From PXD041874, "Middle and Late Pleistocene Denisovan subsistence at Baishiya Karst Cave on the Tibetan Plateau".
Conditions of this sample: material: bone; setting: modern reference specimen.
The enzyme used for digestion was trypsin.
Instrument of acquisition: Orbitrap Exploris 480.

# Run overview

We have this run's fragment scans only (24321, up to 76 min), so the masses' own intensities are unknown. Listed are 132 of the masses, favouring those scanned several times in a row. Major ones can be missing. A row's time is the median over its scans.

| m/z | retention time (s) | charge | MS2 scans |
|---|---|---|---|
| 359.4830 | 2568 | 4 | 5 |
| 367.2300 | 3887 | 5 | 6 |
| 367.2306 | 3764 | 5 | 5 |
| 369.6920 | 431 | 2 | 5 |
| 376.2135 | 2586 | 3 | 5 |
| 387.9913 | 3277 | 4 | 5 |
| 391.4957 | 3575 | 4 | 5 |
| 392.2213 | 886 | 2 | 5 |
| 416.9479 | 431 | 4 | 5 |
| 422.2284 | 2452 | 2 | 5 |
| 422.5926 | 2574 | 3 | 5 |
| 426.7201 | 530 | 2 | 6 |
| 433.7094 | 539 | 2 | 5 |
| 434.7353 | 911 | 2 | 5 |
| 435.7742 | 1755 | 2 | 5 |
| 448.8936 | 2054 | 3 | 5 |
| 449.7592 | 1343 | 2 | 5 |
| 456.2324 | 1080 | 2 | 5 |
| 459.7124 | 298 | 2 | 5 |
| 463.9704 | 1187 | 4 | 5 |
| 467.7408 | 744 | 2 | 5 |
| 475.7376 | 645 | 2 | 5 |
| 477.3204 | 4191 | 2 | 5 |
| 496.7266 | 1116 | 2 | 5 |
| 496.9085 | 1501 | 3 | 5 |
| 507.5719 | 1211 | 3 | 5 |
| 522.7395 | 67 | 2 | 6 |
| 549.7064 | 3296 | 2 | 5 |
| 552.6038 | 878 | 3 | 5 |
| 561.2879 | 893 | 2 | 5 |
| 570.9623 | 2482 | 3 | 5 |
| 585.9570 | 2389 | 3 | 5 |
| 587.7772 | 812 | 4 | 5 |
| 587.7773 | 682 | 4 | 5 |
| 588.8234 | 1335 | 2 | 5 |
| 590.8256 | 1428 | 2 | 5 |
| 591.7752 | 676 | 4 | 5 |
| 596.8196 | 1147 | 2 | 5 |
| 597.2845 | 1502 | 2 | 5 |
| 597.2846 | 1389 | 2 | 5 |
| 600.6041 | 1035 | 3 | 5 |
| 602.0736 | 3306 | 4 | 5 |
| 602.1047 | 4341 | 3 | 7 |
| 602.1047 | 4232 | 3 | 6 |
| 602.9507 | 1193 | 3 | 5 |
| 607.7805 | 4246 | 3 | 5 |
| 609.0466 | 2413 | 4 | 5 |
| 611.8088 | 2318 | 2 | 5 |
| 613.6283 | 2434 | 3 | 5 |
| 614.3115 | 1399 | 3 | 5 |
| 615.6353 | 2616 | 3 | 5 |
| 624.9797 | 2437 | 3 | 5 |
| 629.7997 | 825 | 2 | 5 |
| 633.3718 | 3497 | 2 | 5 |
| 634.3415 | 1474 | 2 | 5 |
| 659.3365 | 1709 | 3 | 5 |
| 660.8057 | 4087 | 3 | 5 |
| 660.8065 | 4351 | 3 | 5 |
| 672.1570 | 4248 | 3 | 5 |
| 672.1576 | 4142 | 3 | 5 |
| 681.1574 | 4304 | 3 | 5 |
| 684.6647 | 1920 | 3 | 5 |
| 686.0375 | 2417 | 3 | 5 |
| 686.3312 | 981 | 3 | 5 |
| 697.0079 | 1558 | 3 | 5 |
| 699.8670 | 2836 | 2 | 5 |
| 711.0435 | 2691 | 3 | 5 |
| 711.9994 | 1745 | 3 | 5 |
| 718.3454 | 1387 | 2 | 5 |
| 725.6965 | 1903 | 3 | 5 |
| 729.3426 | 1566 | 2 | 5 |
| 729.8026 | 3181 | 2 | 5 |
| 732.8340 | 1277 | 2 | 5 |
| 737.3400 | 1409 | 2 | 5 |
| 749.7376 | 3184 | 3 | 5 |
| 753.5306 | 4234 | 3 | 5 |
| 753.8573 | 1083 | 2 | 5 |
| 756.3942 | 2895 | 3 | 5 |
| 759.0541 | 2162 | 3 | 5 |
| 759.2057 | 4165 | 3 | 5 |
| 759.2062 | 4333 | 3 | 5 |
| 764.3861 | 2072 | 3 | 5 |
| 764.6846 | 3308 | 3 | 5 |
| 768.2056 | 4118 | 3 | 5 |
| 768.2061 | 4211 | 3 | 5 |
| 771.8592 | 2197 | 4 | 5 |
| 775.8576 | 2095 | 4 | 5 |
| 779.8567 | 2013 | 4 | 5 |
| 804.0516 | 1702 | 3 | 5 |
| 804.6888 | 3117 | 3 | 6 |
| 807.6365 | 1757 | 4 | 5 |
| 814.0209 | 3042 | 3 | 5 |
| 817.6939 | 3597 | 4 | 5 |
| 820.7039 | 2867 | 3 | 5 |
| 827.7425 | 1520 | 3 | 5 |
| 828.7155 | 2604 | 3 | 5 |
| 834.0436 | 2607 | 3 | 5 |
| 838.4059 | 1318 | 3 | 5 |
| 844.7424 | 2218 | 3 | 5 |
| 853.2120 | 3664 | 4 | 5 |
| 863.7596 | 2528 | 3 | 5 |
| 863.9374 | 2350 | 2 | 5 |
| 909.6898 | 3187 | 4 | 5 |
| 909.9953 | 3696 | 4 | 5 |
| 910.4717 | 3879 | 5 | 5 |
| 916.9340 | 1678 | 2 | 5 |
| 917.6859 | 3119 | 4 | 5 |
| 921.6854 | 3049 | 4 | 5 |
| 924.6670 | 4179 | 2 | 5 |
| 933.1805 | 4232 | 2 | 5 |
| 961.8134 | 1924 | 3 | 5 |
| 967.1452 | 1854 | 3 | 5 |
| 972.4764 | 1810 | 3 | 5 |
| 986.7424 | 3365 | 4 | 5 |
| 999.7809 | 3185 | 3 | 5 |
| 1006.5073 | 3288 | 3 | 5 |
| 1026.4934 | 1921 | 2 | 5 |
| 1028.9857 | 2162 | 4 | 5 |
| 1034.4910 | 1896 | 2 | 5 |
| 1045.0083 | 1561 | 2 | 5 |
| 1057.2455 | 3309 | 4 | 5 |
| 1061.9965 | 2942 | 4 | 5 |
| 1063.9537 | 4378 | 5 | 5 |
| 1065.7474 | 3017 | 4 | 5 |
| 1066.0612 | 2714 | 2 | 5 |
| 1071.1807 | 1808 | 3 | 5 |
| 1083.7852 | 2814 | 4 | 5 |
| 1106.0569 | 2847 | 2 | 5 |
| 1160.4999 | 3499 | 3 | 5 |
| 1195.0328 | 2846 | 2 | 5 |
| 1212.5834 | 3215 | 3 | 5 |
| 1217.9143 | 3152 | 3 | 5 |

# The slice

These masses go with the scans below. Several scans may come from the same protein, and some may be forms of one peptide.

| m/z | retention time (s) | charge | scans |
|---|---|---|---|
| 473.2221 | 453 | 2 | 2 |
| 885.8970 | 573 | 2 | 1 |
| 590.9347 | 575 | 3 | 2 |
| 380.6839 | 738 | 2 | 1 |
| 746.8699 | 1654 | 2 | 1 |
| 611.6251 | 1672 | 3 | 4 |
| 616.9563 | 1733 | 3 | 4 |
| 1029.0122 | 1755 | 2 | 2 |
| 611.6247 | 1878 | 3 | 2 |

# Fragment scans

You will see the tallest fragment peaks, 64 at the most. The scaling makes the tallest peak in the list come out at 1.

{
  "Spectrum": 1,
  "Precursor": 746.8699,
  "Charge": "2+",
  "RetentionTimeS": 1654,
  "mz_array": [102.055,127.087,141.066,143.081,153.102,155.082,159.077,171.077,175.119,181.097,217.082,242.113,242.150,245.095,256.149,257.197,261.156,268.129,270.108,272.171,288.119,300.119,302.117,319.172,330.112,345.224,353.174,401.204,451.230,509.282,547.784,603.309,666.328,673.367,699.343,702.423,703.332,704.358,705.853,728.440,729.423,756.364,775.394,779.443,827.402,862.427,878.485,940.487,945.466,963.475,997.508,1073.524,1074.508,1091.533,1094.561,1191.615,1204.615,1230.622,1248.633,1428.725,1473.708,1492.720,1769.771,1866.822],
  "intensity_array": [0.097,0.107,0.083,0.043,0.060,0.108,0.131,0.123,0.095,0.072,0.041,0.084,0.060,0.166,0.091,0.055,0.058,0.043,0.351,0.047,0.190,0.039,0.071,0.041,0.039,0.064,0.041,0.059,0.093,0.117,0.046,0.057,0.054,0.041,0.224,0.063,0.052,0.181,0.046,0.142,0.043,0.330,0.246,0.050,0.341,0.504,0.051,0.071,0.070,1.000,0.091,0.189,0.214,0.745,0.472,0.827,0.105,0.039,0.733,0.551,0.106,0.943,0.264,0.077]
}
Ion assignments: 102.055 -> Imm-E; 175.119 -> y1; 181.097 -> b2-64; 242.150 -> internal GLA; 245.095 -> b2; 302.117 -> b3; 319.172 -> y3; 547.784 -> y12^2; 666.328 -> b7; 673.367 -> b8-64; 699.343 -> y7; 756.364 -> y8; 827.402 -> y9; 940.487 -> y10; 997.508 -> y11; 1094.561 -> y12; 1191.615 -> y13; 1230.622 -> y14-18; 1248.633 -> y14; 1492.720 -> parent
Shortlist:
1. PM(+15.99)GPPGLAGPPGESGR (0.65)
2. P(+15.99)MGPPGLAGPPGESGR (0.25)
The fragments leave the site open.
Source protein: Collagen type I alpha 1 chain (COL1A1, A0A8C6G482, Moschus moschiferus)

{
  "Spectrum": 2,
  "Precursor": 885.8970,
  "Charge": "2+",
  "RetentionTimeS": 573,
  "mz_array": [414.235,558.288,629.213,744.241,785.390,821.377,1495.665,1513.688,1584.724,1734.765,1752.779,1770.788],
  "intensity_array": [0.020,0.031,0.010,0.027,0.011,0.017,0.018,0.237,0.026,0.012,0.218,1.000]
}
Ion assignments: 414.235 -> y4; 558.288 -> y6; 821.377 -> y18^2; 1495.665 -> y16-18; 1513.688 -> y16; 1584.724 -> y17; 1770.788 -> parent
Shortlist:
1. EGAP(+15.99)GAEGSP(+15.99)GRDGSP(+15.99)GPK (0.30)
Source protein: Collagen type I alpha 1 chain (COL1A1, A0A8C6G482, Moschus moschiferus), if the peptide is right

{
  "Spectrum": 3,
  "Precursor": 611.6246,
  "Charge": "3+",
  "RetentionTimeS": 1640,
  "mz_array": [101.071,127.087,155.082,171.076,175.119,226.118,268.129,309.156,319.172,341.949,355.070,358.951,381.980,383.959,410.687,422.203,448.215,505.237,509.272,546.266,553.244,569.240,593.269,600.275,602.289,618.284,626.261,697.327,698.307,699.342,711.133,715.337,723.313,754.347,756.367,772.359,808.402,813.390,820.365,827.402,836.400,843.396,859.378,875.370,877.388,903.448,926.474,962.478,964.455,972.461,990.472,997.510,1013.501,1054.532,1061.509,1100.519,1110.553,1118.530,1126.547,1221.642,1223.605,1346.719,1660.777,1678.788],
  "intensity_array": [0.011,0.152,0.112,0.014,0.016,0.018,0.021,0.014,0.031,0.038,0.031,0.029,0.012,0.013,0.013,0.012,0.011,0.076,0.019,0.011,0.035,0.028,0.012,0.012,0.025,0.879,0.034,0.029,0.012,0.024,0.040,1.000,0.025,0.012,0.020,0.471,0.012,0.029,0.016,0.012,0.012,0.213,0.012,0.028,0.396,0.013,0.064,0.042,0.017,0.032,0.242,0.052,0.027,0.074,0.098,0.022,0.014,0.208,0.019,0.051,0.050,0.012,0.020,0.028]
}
Ion assignments: 127.087 -> a2; 155.082 -> b2; 171.076 -> internal P(+15.99)G; 175.119 -> y1; 226.118 -> internal AGP; 268.129 -> b3; 309.156 -> internal GPPG; 319.172 -> y3; 422.203 -> b5; 448.215 -> y4; 505.237 -> y5; 553.244 -> internal PM(+15.99)GPPG; 569.240 -> b6; 600.275 -> y6-18; 618.284 -> y6; 626.261 -> b7; 697.327 -> y7-18; 698.307 -> y7-17; 715.337 -> y7; 723.313 -> b8; 754.347 -> y8-18; 756.367 -> b9-64; 772.359 -> y8; 813.390 -> b10-64; 820.365 -> b9; 843.396 -> y9; 859.378 -> b10-18; 877.388 -> b10; 926.474 -> b11-64; 962.478 -> a11; 972.461 -> b11-18; 990.472 -> b11; 997.510 -> b12-64; 1013.501 -> y11; 1054.532 -> b13-64; 1061.509 -> b12; 1100.519 -> b13-18; 1110.553 -> y12; 1118.530 -> b13; 1660.777 -> y18-18; 1678.788 -> y18
Shortlist:
1. GPP(+15.99)GPM(+15.99)GPPGLAGPP(+15.99)GESGR (0.30)
2. GPP(+15.99)GPMGPP(+15.99)GLAGPP(+15.99)GESGR (0.15)
3. GPP(+15.99)GPMGP(+15.99)PGLAGPP(+15.99)GESGR (0.10)
4. GPP(+15.99)GP(+15.99)MGPPGLAGPP(+15.99)GESGR (0.05)
The fragments leave the site open.
Source protein: Collagen type I alpha 1 chain (COL1A1, A0A8C6G482, Moschus moschiferus), if the peptide is right

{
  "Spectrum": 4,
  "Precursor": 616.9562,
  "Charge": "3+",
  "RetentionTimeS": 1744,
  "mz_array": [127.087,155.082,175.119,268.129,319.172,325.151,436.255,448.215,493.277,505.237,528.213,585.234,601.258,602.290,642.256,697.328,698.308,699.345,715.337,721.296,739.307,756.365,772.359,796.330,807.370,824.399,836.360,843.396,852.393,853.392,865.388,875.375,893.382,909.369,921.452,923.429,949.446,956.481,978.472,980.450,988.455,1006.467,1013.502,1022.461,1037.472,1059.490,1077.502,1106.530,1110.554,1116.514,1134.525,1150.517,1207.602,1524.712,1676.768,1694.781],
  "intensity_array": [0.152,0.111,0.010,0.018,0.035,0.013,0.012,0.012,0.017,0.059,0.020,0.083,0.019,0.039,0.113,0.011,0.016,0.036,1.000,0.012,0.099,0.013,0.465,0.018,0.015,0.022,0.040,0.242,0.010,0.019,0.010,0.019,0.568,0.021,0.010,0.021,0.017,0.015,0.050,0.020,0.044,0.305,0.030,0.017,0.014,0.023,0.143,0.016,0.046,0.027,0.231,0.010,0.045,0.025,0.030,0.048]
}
Ion assignments: 127.087 -> a2; 155.082 -> b2; 175.119 -> y1; 268.129 -> b3; 319.172 -> y3; 325.151 -> b4; 436.255 -> internal PPGLA; 448.215 -> y4; 493.277 -> internal PPGLAG; 505.237 -> y5; 528.213 -> internal PP(+15.99)GP(+15.99)M(+15.99); 585.234 -> b6; 601.258 -> y6-17; 642.256 -> b7; 697.328 -> y7-18; 698.308 -> y7-17; 715.337 -> y7; 721.296 -> b8-18; 739.307 -> b8; 772.359 -> y8; 836.360 -> b9; 843.396 -> y9; 865.388 -> a10; 875.375 -> b10-18; 893.382 -> b10; 956.481 -> y10; 978.472 -> a11; 988.455 -> b11-18; 1006.467 -> b11; 1013.502 -> y11; 1059.490 -> b12-18; 1077.502 -> b12; 1106.530 -> a13; 1110.554 -> y12; 1116.514 -> b13-18; 1134.525 -> b13; 1207.602 -> y13; 1524.712 -> y16; 1676.768 -> y18-18; 1694.781 -> y18
Shortlist:
1. GPP(+15.99)GP(+15.99)M(+15.99)GPPGLAGPP(+15.99)GESGR (0.60)
2. GPP(+15.99)GP(+15.99)M(+15.99)GPPGLAGP(+15.99)PGESGR (0.15)
The fragments leave the site open.
Source protein: Collagen type I alpha 1 chain (COL1A1, A0A8C6G482, Moschus moschiferus), if the peptide is right

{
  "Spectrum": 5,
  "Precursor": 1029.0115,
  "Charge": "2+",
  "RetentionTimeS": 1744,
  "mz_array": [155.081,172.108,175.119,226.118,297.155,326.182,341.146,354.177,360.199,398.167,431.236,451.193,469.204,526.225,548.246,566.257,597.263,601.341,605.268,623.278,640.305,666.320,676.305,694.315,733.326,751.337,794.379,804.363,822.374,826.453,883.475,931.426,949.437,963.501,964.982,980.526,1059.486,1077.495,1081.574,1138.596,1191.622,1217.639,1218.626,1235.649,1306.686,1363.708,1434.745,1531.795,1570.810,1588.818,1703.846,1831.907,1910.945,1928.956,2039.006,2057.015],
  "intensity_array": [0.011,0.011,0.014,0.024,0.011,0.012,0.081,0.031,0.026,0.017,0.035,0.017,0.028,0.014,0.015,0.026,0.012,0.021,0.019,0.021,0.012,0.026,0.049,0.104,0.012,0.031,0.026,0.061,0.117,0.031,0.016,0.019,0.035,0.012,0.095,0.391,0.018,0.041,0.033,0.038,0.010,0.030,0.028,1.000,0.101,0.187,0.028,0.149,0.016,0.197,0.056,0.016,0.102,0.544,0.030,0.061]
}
Ion assignments: 155.081 -> internal PG; 175.119 -> y1; 226.118 -> b3; 297.155 -> internal APGA; 326.182 -> a5; 341.146 -> internal PGAD; 354.177 -> b5; 360.199 -> y3; 398.167 -> internal PGADG; 431.236 -> y4; 451.193 -> b6-18; 469.204 -> b6; 526.225 -> b7; 601.341 -> y6; 605.268 -> b8-18; 623.278 -> b8; 666.320 -> a9; 676.305 -> b9-18; 694.315 -> b9; 733.326 -> b10-18; 751.337 -> b10; 794.379 -> a11; 804.363 -> b11-18; 822.374 -> b11; 826.453 -> y8; 883.475 -> y9; 963.501 -> y10-17; 964.982 -> y22^2; 980.526 -> y10; 1059.486 -> b14-18; 1077.495 -> b14; 1081.574 -> y11; 1138.596 -> y12; 1217.639 -> y13-18; 1218.626 -> y13-17; 1235.649 -> y13; 1306.686 -> y14; 1363.708 -> y15; 1434.745 -> y16; 1531.795 -> y17; 1570.810 -> y18-18; 1588.818 -> y18; 1703.846 -> y19; 1831.907 -> y21; 1910.945 -> y22-18; 1928.956 -> y22; 2057.015 -> parent
Shortlist:
1. GAPGADGPAGAPGTPGPQGIAGQR (0.99)
Source protein: Collagen type I alpha 1 chain (COL1A1, A0A8C6G482, Moschus moschiferus)

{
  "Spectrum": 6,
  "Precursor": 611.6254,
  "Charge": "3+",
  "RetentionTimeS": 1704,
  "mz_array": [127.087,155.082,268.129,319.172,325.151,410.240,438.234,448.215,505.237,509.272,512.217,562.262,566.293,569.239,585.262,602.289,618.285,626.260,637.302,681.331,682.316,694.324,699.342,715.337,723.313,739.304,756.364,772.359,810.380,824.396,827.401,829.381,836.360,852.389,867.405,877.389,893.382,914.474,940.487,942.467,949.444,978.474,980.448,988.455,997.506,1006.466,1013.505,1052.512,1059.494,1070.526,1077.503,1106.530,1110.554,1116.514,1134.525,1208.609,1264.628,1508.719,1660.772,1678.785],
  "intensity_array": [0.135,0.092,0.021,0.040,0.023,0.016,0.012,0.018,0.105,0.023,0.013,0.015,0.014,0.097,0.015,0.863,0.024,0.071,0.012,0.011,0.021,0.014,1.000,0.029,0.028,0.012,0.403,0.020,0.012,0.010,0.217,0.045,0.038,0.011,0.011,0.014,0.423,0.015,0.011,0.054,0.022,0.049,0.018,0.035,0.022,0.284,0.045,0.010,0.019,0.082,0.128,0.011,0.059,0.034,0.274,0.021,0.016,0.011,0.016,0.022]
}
Ion assignments: 127.087 -> a2; 155.082 -> b2; 268.129 -> b3; 319.172 -> y3; 325.151 -> b4; 448.215 -> y4; 505.237 -> y5; 509.272 -> internal PP(+15.99)GLAG; 512.217 -> internal PP(+15.99)GPM(+15.99); 562.262 -> b7-64; 569.239 -> b6; 585.262 -> y6-17; 602.289 -> y6; 626.260 -> b7; 681.331 -> y7-18; 682.316 -> y7-17; 699.342 -> y7; 723.313 -> b8; 756.364 -> y8; 772.359 -> b9-64; 810.380 -> y9-17; 827.401 -> y9; 829.381 -> b10-64; 836.360 -> b9; 893.382 -> b10; 940.487 -> y10; 942.467 -> b11-64; 978.474 -> a11; 988.455 -> b11-18; 997.506 -> y11; 1006.466 -> b11; 1013.505 -> b12-64; 1059.494 -> b12-18; 1070.526 -> b13-64; 1077.503 -> b12; 1106.530 -> a13; 1110.554 -> y12; 1116.514 -> b13-18; 1134.525 -> b13; 1264.628 -> y14; 1508.719 -> y16; 1660.772 -> y18-18; 1678.785 -> y18
Shortlist:
1. GPP(+15.99)GPM(+15.99)GPP(+15.99)GLAGPPGESGR (0.50)
2. GPP(+15.99)GP(+15.99)MGPP(+15.99)GLAGPPGESGR (0.25)
The fragments leave the site open.
Source protein: Collagen type I alpha 1 chain (COL1A1, A0A8C6G482, Moschus moschiferus), if the peptide is right

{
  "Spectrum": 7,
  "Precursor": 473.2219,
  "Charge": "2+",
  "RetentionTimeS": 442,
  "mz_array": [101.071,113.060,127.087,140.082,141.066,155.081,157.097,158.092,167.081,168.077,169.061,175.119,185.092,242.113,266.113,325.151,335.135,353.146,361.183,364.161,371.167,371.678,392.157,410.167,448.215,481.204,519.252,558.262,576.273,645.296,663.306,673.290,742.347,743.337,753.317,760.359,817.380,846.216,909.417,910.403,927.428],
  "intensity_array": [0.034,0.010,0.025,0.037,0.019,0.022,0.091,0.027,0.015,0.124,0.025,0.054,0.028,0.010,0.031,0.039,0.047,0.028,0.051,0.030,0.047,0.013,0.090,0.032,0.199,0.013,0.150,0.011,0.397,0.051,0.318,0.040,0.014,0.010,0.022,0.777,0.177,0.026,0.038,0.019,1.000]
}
Ion assignments: 101.071 -> a1; 127.087 -> internal GP-28; 155.081 -> internal GP; 157.097 -> internal PS-28; 158.092 -> a2; 167.081 -> internal PS-18; 168.077 -> b2-18; 169.061 -> b2-17; 175.119 -> y1; 185.092 -> internal PS; 242.113 -> internal GPS; 266.113 -> b3-17; 353.146 -> b4-17; 361.183 -> y3; 371.678 -> y8-18^2; 410.167 -> b5-17; 448.215 -> y4; 481.204 -> b6-17; 519.252 -> y5; 558.262 -> y6-18; 576.273 -> y6; 645.296 -> y7-18; 663.306 -> y7; 742.347 -> y8-18; 743.337 -> y8-17; 753.317 -> b9-18; 760.359 -> y8; 817.380 -> y9
Shortlist:
1. QGPSGASGER (0.99)
Source protein: Collagen type I alpha 1 chain (COL1A1, A0A8C6G482, Moschus moschiferus)

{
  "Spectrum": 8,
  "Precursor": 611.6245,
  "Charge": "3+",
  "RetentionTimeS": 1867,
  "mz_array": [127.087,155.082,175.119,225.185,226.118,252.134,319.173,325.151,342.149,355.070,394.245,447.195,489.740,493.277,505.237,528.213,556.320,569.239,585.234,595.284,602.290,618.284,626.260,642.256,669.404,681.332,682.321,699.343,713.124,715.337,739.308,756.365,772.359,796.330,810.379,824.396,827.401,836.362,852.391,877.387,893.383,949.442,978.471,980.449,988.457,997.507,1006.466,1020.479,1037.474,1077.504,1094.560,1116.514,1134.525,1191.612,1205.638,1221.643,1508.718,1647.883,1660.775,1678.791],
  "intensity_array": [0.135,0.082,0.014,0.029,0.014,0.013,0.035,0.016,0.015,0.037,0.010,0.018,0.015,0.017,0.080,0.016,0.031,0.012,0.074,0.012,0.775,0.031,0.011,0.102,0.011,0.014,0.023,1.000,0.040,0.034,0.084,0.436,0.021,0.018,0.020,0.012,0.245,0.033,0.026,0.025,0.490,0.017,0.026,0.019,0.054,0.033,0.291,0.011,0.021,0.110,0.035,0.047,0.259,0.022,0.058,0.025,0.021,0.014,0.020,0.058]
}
Ion assignments: 127.087 -> a2; 155.082 -> b2; 175.119 -> y1; 226.118 -> internal AGP; 252.134 -> internal GPP; 319.173 -> y3; 325.151 -> b4; 493.277 -> internal PPGLAG; 505.237 -> y5; 528.213 -> internal PP(+15.99)GP(+15.99)M(+15.99); 569.239 -> internal P(+15.99)M(+15.99)GPPG; 585.234 -> b6; 602.290 -> y6; 642.256 -> b7; 681.332 -> y7-18; 682.321 -> y7-17; 699.343 -> y7; 739.308 -> b8; 756.365 -> y8; 772.359 -> b9-64; 810.379 -> y9-17; 827.401 -> y9; 836.362 -> b9; 893.383 -> b10; 978.471 -> a11; 988.457 -> b11-18; 997.507 -> y11; 1006.466 -> b11; 1077.504 -> b12; 1094.560 -> y12; 1116.514 -> b13-18; 1134.525 -> b13; 1191.612 -> y13; 1508.718 -> y16; 1660.775 -> y18-18; 1678.791 -> y18
Shortlist:
1. GPP(+15.99)GP(+15.99)M(+15.99)GPPGLAGPPGESGR (0.60)
Source protein: Collagen type I alpha 1 chain (COL1A1, A0A8C6G482, Moschus moschiferus), if the peptide is right

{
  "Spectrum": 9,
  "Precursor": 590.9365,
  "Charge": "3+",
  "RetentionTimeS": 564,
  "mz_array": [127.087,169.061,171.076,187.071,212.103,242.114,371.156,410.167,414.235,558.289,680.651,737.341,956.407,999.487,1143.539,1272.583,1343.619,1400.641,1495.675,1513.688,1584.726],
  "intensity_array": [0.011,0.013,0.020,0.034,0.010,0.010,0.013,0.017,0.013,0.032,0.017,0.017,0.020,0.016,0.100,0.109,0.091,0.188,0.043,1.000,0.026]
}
Ion assignments: 169.061 -> b2-18; 171.076 -> internal P(+15.99)G; 187.071 -> b2; 242.114 -> internal GAP(+15.99); 371.156 -> b4; 410.167 -> b5-18; 414.235 -> y4; 558.289 -> y6; 999.487 -> y10; 1143.539 -> y12; 1272.583 -> y13; 1343.619 -> y14; 1400.641 -> y15; 1495.675 -> y16-18; 1513.688 -> y16; 1584.726 -> y17
Shortlist:
1. EGAP(+15.99)GAEGSP(+15.99)GRDGSP(+15.99)GPK (0.70)
Source protein: Collagen type I alpha 1 chain (COL1A1, A0A8C6G482, Moschus moschiferus), if the peptide is right

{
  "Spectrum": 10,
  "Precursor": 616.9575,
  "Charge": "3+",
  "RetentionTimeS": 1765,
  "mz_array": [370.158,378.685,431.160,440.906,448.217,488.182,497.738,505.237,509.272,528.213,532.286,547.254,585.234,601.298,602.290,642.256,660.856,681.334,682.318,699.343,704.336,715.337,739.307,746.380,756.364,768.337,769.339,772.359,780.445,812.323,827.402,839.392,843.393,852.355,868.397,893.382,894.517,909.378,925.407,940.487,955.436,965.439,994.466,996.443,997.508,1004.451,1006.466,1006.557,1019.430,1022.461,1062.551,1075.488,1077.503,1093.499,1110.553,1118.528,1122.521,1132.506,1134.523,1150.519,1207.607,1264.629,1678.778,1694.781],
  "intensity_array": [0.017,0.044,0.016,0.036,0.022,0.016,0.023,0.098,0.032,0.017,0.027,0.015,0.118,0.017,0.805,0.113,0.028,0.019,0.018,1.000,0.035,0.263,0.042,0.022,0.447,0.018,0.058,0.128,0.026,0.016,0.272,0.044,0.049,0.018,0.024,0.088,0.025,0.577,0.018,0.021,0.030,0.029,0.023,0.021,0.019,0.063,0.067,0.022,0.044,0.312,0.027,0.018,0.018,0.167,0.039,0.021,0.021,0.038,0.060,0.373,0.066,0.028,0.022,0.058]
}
Ion assignments: 378.685 -> y8^2; 431.160 -> internal P(+15.99)GP(+15.99)M(+15.99); 448.217 -> y4; 488.182 -> internal P(+15.99)GP(+15.99)M(+15.99)G; 505.237 -> y5; 509.272 -> internal PP(+15.99)GLAG; 528.213 -> internal PP(+15.99)GP(+15.99)M(+15.99); 585.234 -> b6; 602.290 -> y6; 642.256 -> b7; 681.334 -> y7-18; 682.318 -> y7-17; 699.343 -> y7; 739.307 -> b8; 756.364 -> y8; 827.402 -> y9; 852.355 -> b9; 909.378 -> b10; 940.487 -> y10; 994.466 -> a11; 997.508 -> y11; 1004.451 -> b11-18; 1022.461 -> b11; 1075.488 -> b12-18; 1093.499 -> b12; 1110.553 -> y12; 1122.521 -> a13; 1132.506 -> b13-18; 1150.519 -> b13; 1207.607 -> y13; 1264.629 -> y14; 1694.781 -> y18
Shortlist:
1. GPP(+15.99)GP(+15.99)M(+15.99)GPP(+15.99)GLAGPPGESGR (0.35)
2. GP(+15.99)P(+15.99)GPM(+15.99)GPP(+15.99)GLAGPPGESGR (0.20)
3. GP(+15.99)P(+15.99)GP(+15.99)MGPP(+15.99)GLAGPPGESGR (0.15)
The fragments leave the site open.
Source protein: Collagen type I alpha 1 chain (COL1A1, A0A8C6G482, Moschus moschiferus), if the peptide is right

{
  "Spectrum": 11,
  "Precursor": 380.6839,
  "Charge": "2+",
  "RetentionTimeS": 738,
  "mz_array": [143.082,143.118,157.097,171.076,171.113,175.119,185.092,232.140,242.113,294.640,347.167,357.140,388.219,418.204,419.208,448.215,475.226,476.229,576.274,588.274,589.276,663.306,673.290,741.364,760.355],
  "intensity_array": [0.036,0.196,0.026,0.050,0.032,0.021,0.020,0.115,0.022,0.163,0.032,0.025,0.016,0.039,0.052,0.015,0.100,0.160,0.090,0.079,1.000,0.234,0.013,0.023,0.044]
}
Compared with scan 7, the neutral mass is about 185.08 Da lighter. Shared peaks include that scan's y1, y4, y6 and y7.
Ion assignments: 157.097 -> a2; 175.119 -> y1; 185.092 -> b2; 242.113 -> b3; 448.215 -> y4; 576.274 -> y6; 663.306 -> y7; 760.355 -> parent
Shortlist:
1. PSGASGER (0.99)
Source protein: Collagen type I alpha 1 chain (COL1A1, A0A8C6G482, Moschus moschiferus)

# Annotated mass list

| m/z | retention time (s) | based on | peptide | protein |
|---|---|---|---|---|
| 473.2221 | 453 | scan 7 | QGPSGASGER | COL1A1 |
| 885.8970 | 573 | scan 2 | EGAP(+15.99)GAEGSP(+15.99)GRDGSP(+15.99)GPK (only a guess) | COL1A1, if the peptide is right |
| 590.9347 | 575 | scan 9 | EGAP(+15.99)GAEGSP(+15.99)GRDGSP(+15.99)GPK (uncertain) | COL1A1, if the peptide is right |
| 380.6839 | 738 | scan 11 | PSGASGER | COL1A1 |
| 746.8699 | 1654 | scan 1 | PM(+15.99)GPPGLAGPPGESGR (site uncertain) | COL1A1 |
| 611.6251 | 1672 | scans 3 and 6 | GPP(+15.99)GPM(+15.99)GPP(+15.99)GLAGPPGESGR (only a guess) | COL1A1, if the peptide is right |
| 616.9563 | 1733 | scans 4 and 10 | GPP(+15.99)GP(+15.99)M(+15.99)GPPGLAGPP(+15.99)GESGR (uncertain) | COL1A1, if the peptide is right |
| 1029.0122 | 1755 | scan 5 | GAPGADGPAGAPGTPGPQGIAGQR | COL1A1 |
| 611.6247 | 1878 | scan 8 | GPP(+15.99)GP(+15.99)M(+15.99)GPPGLAGPPGESGR (uncertain) | COL1A1, if the peptide is right |

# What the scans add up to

- Scans 1, 5, 7 and 11: 4 peptides of Collagen type I alpha 1 chain (COL1A1, A0A8C6G482, Moschus moschiferus). These scans cover residues 934-957, 984-993 and 998-1013 of its 1463 residues. Scans 2, 3, 4, 6, 8, 9 and 10 may belong here too.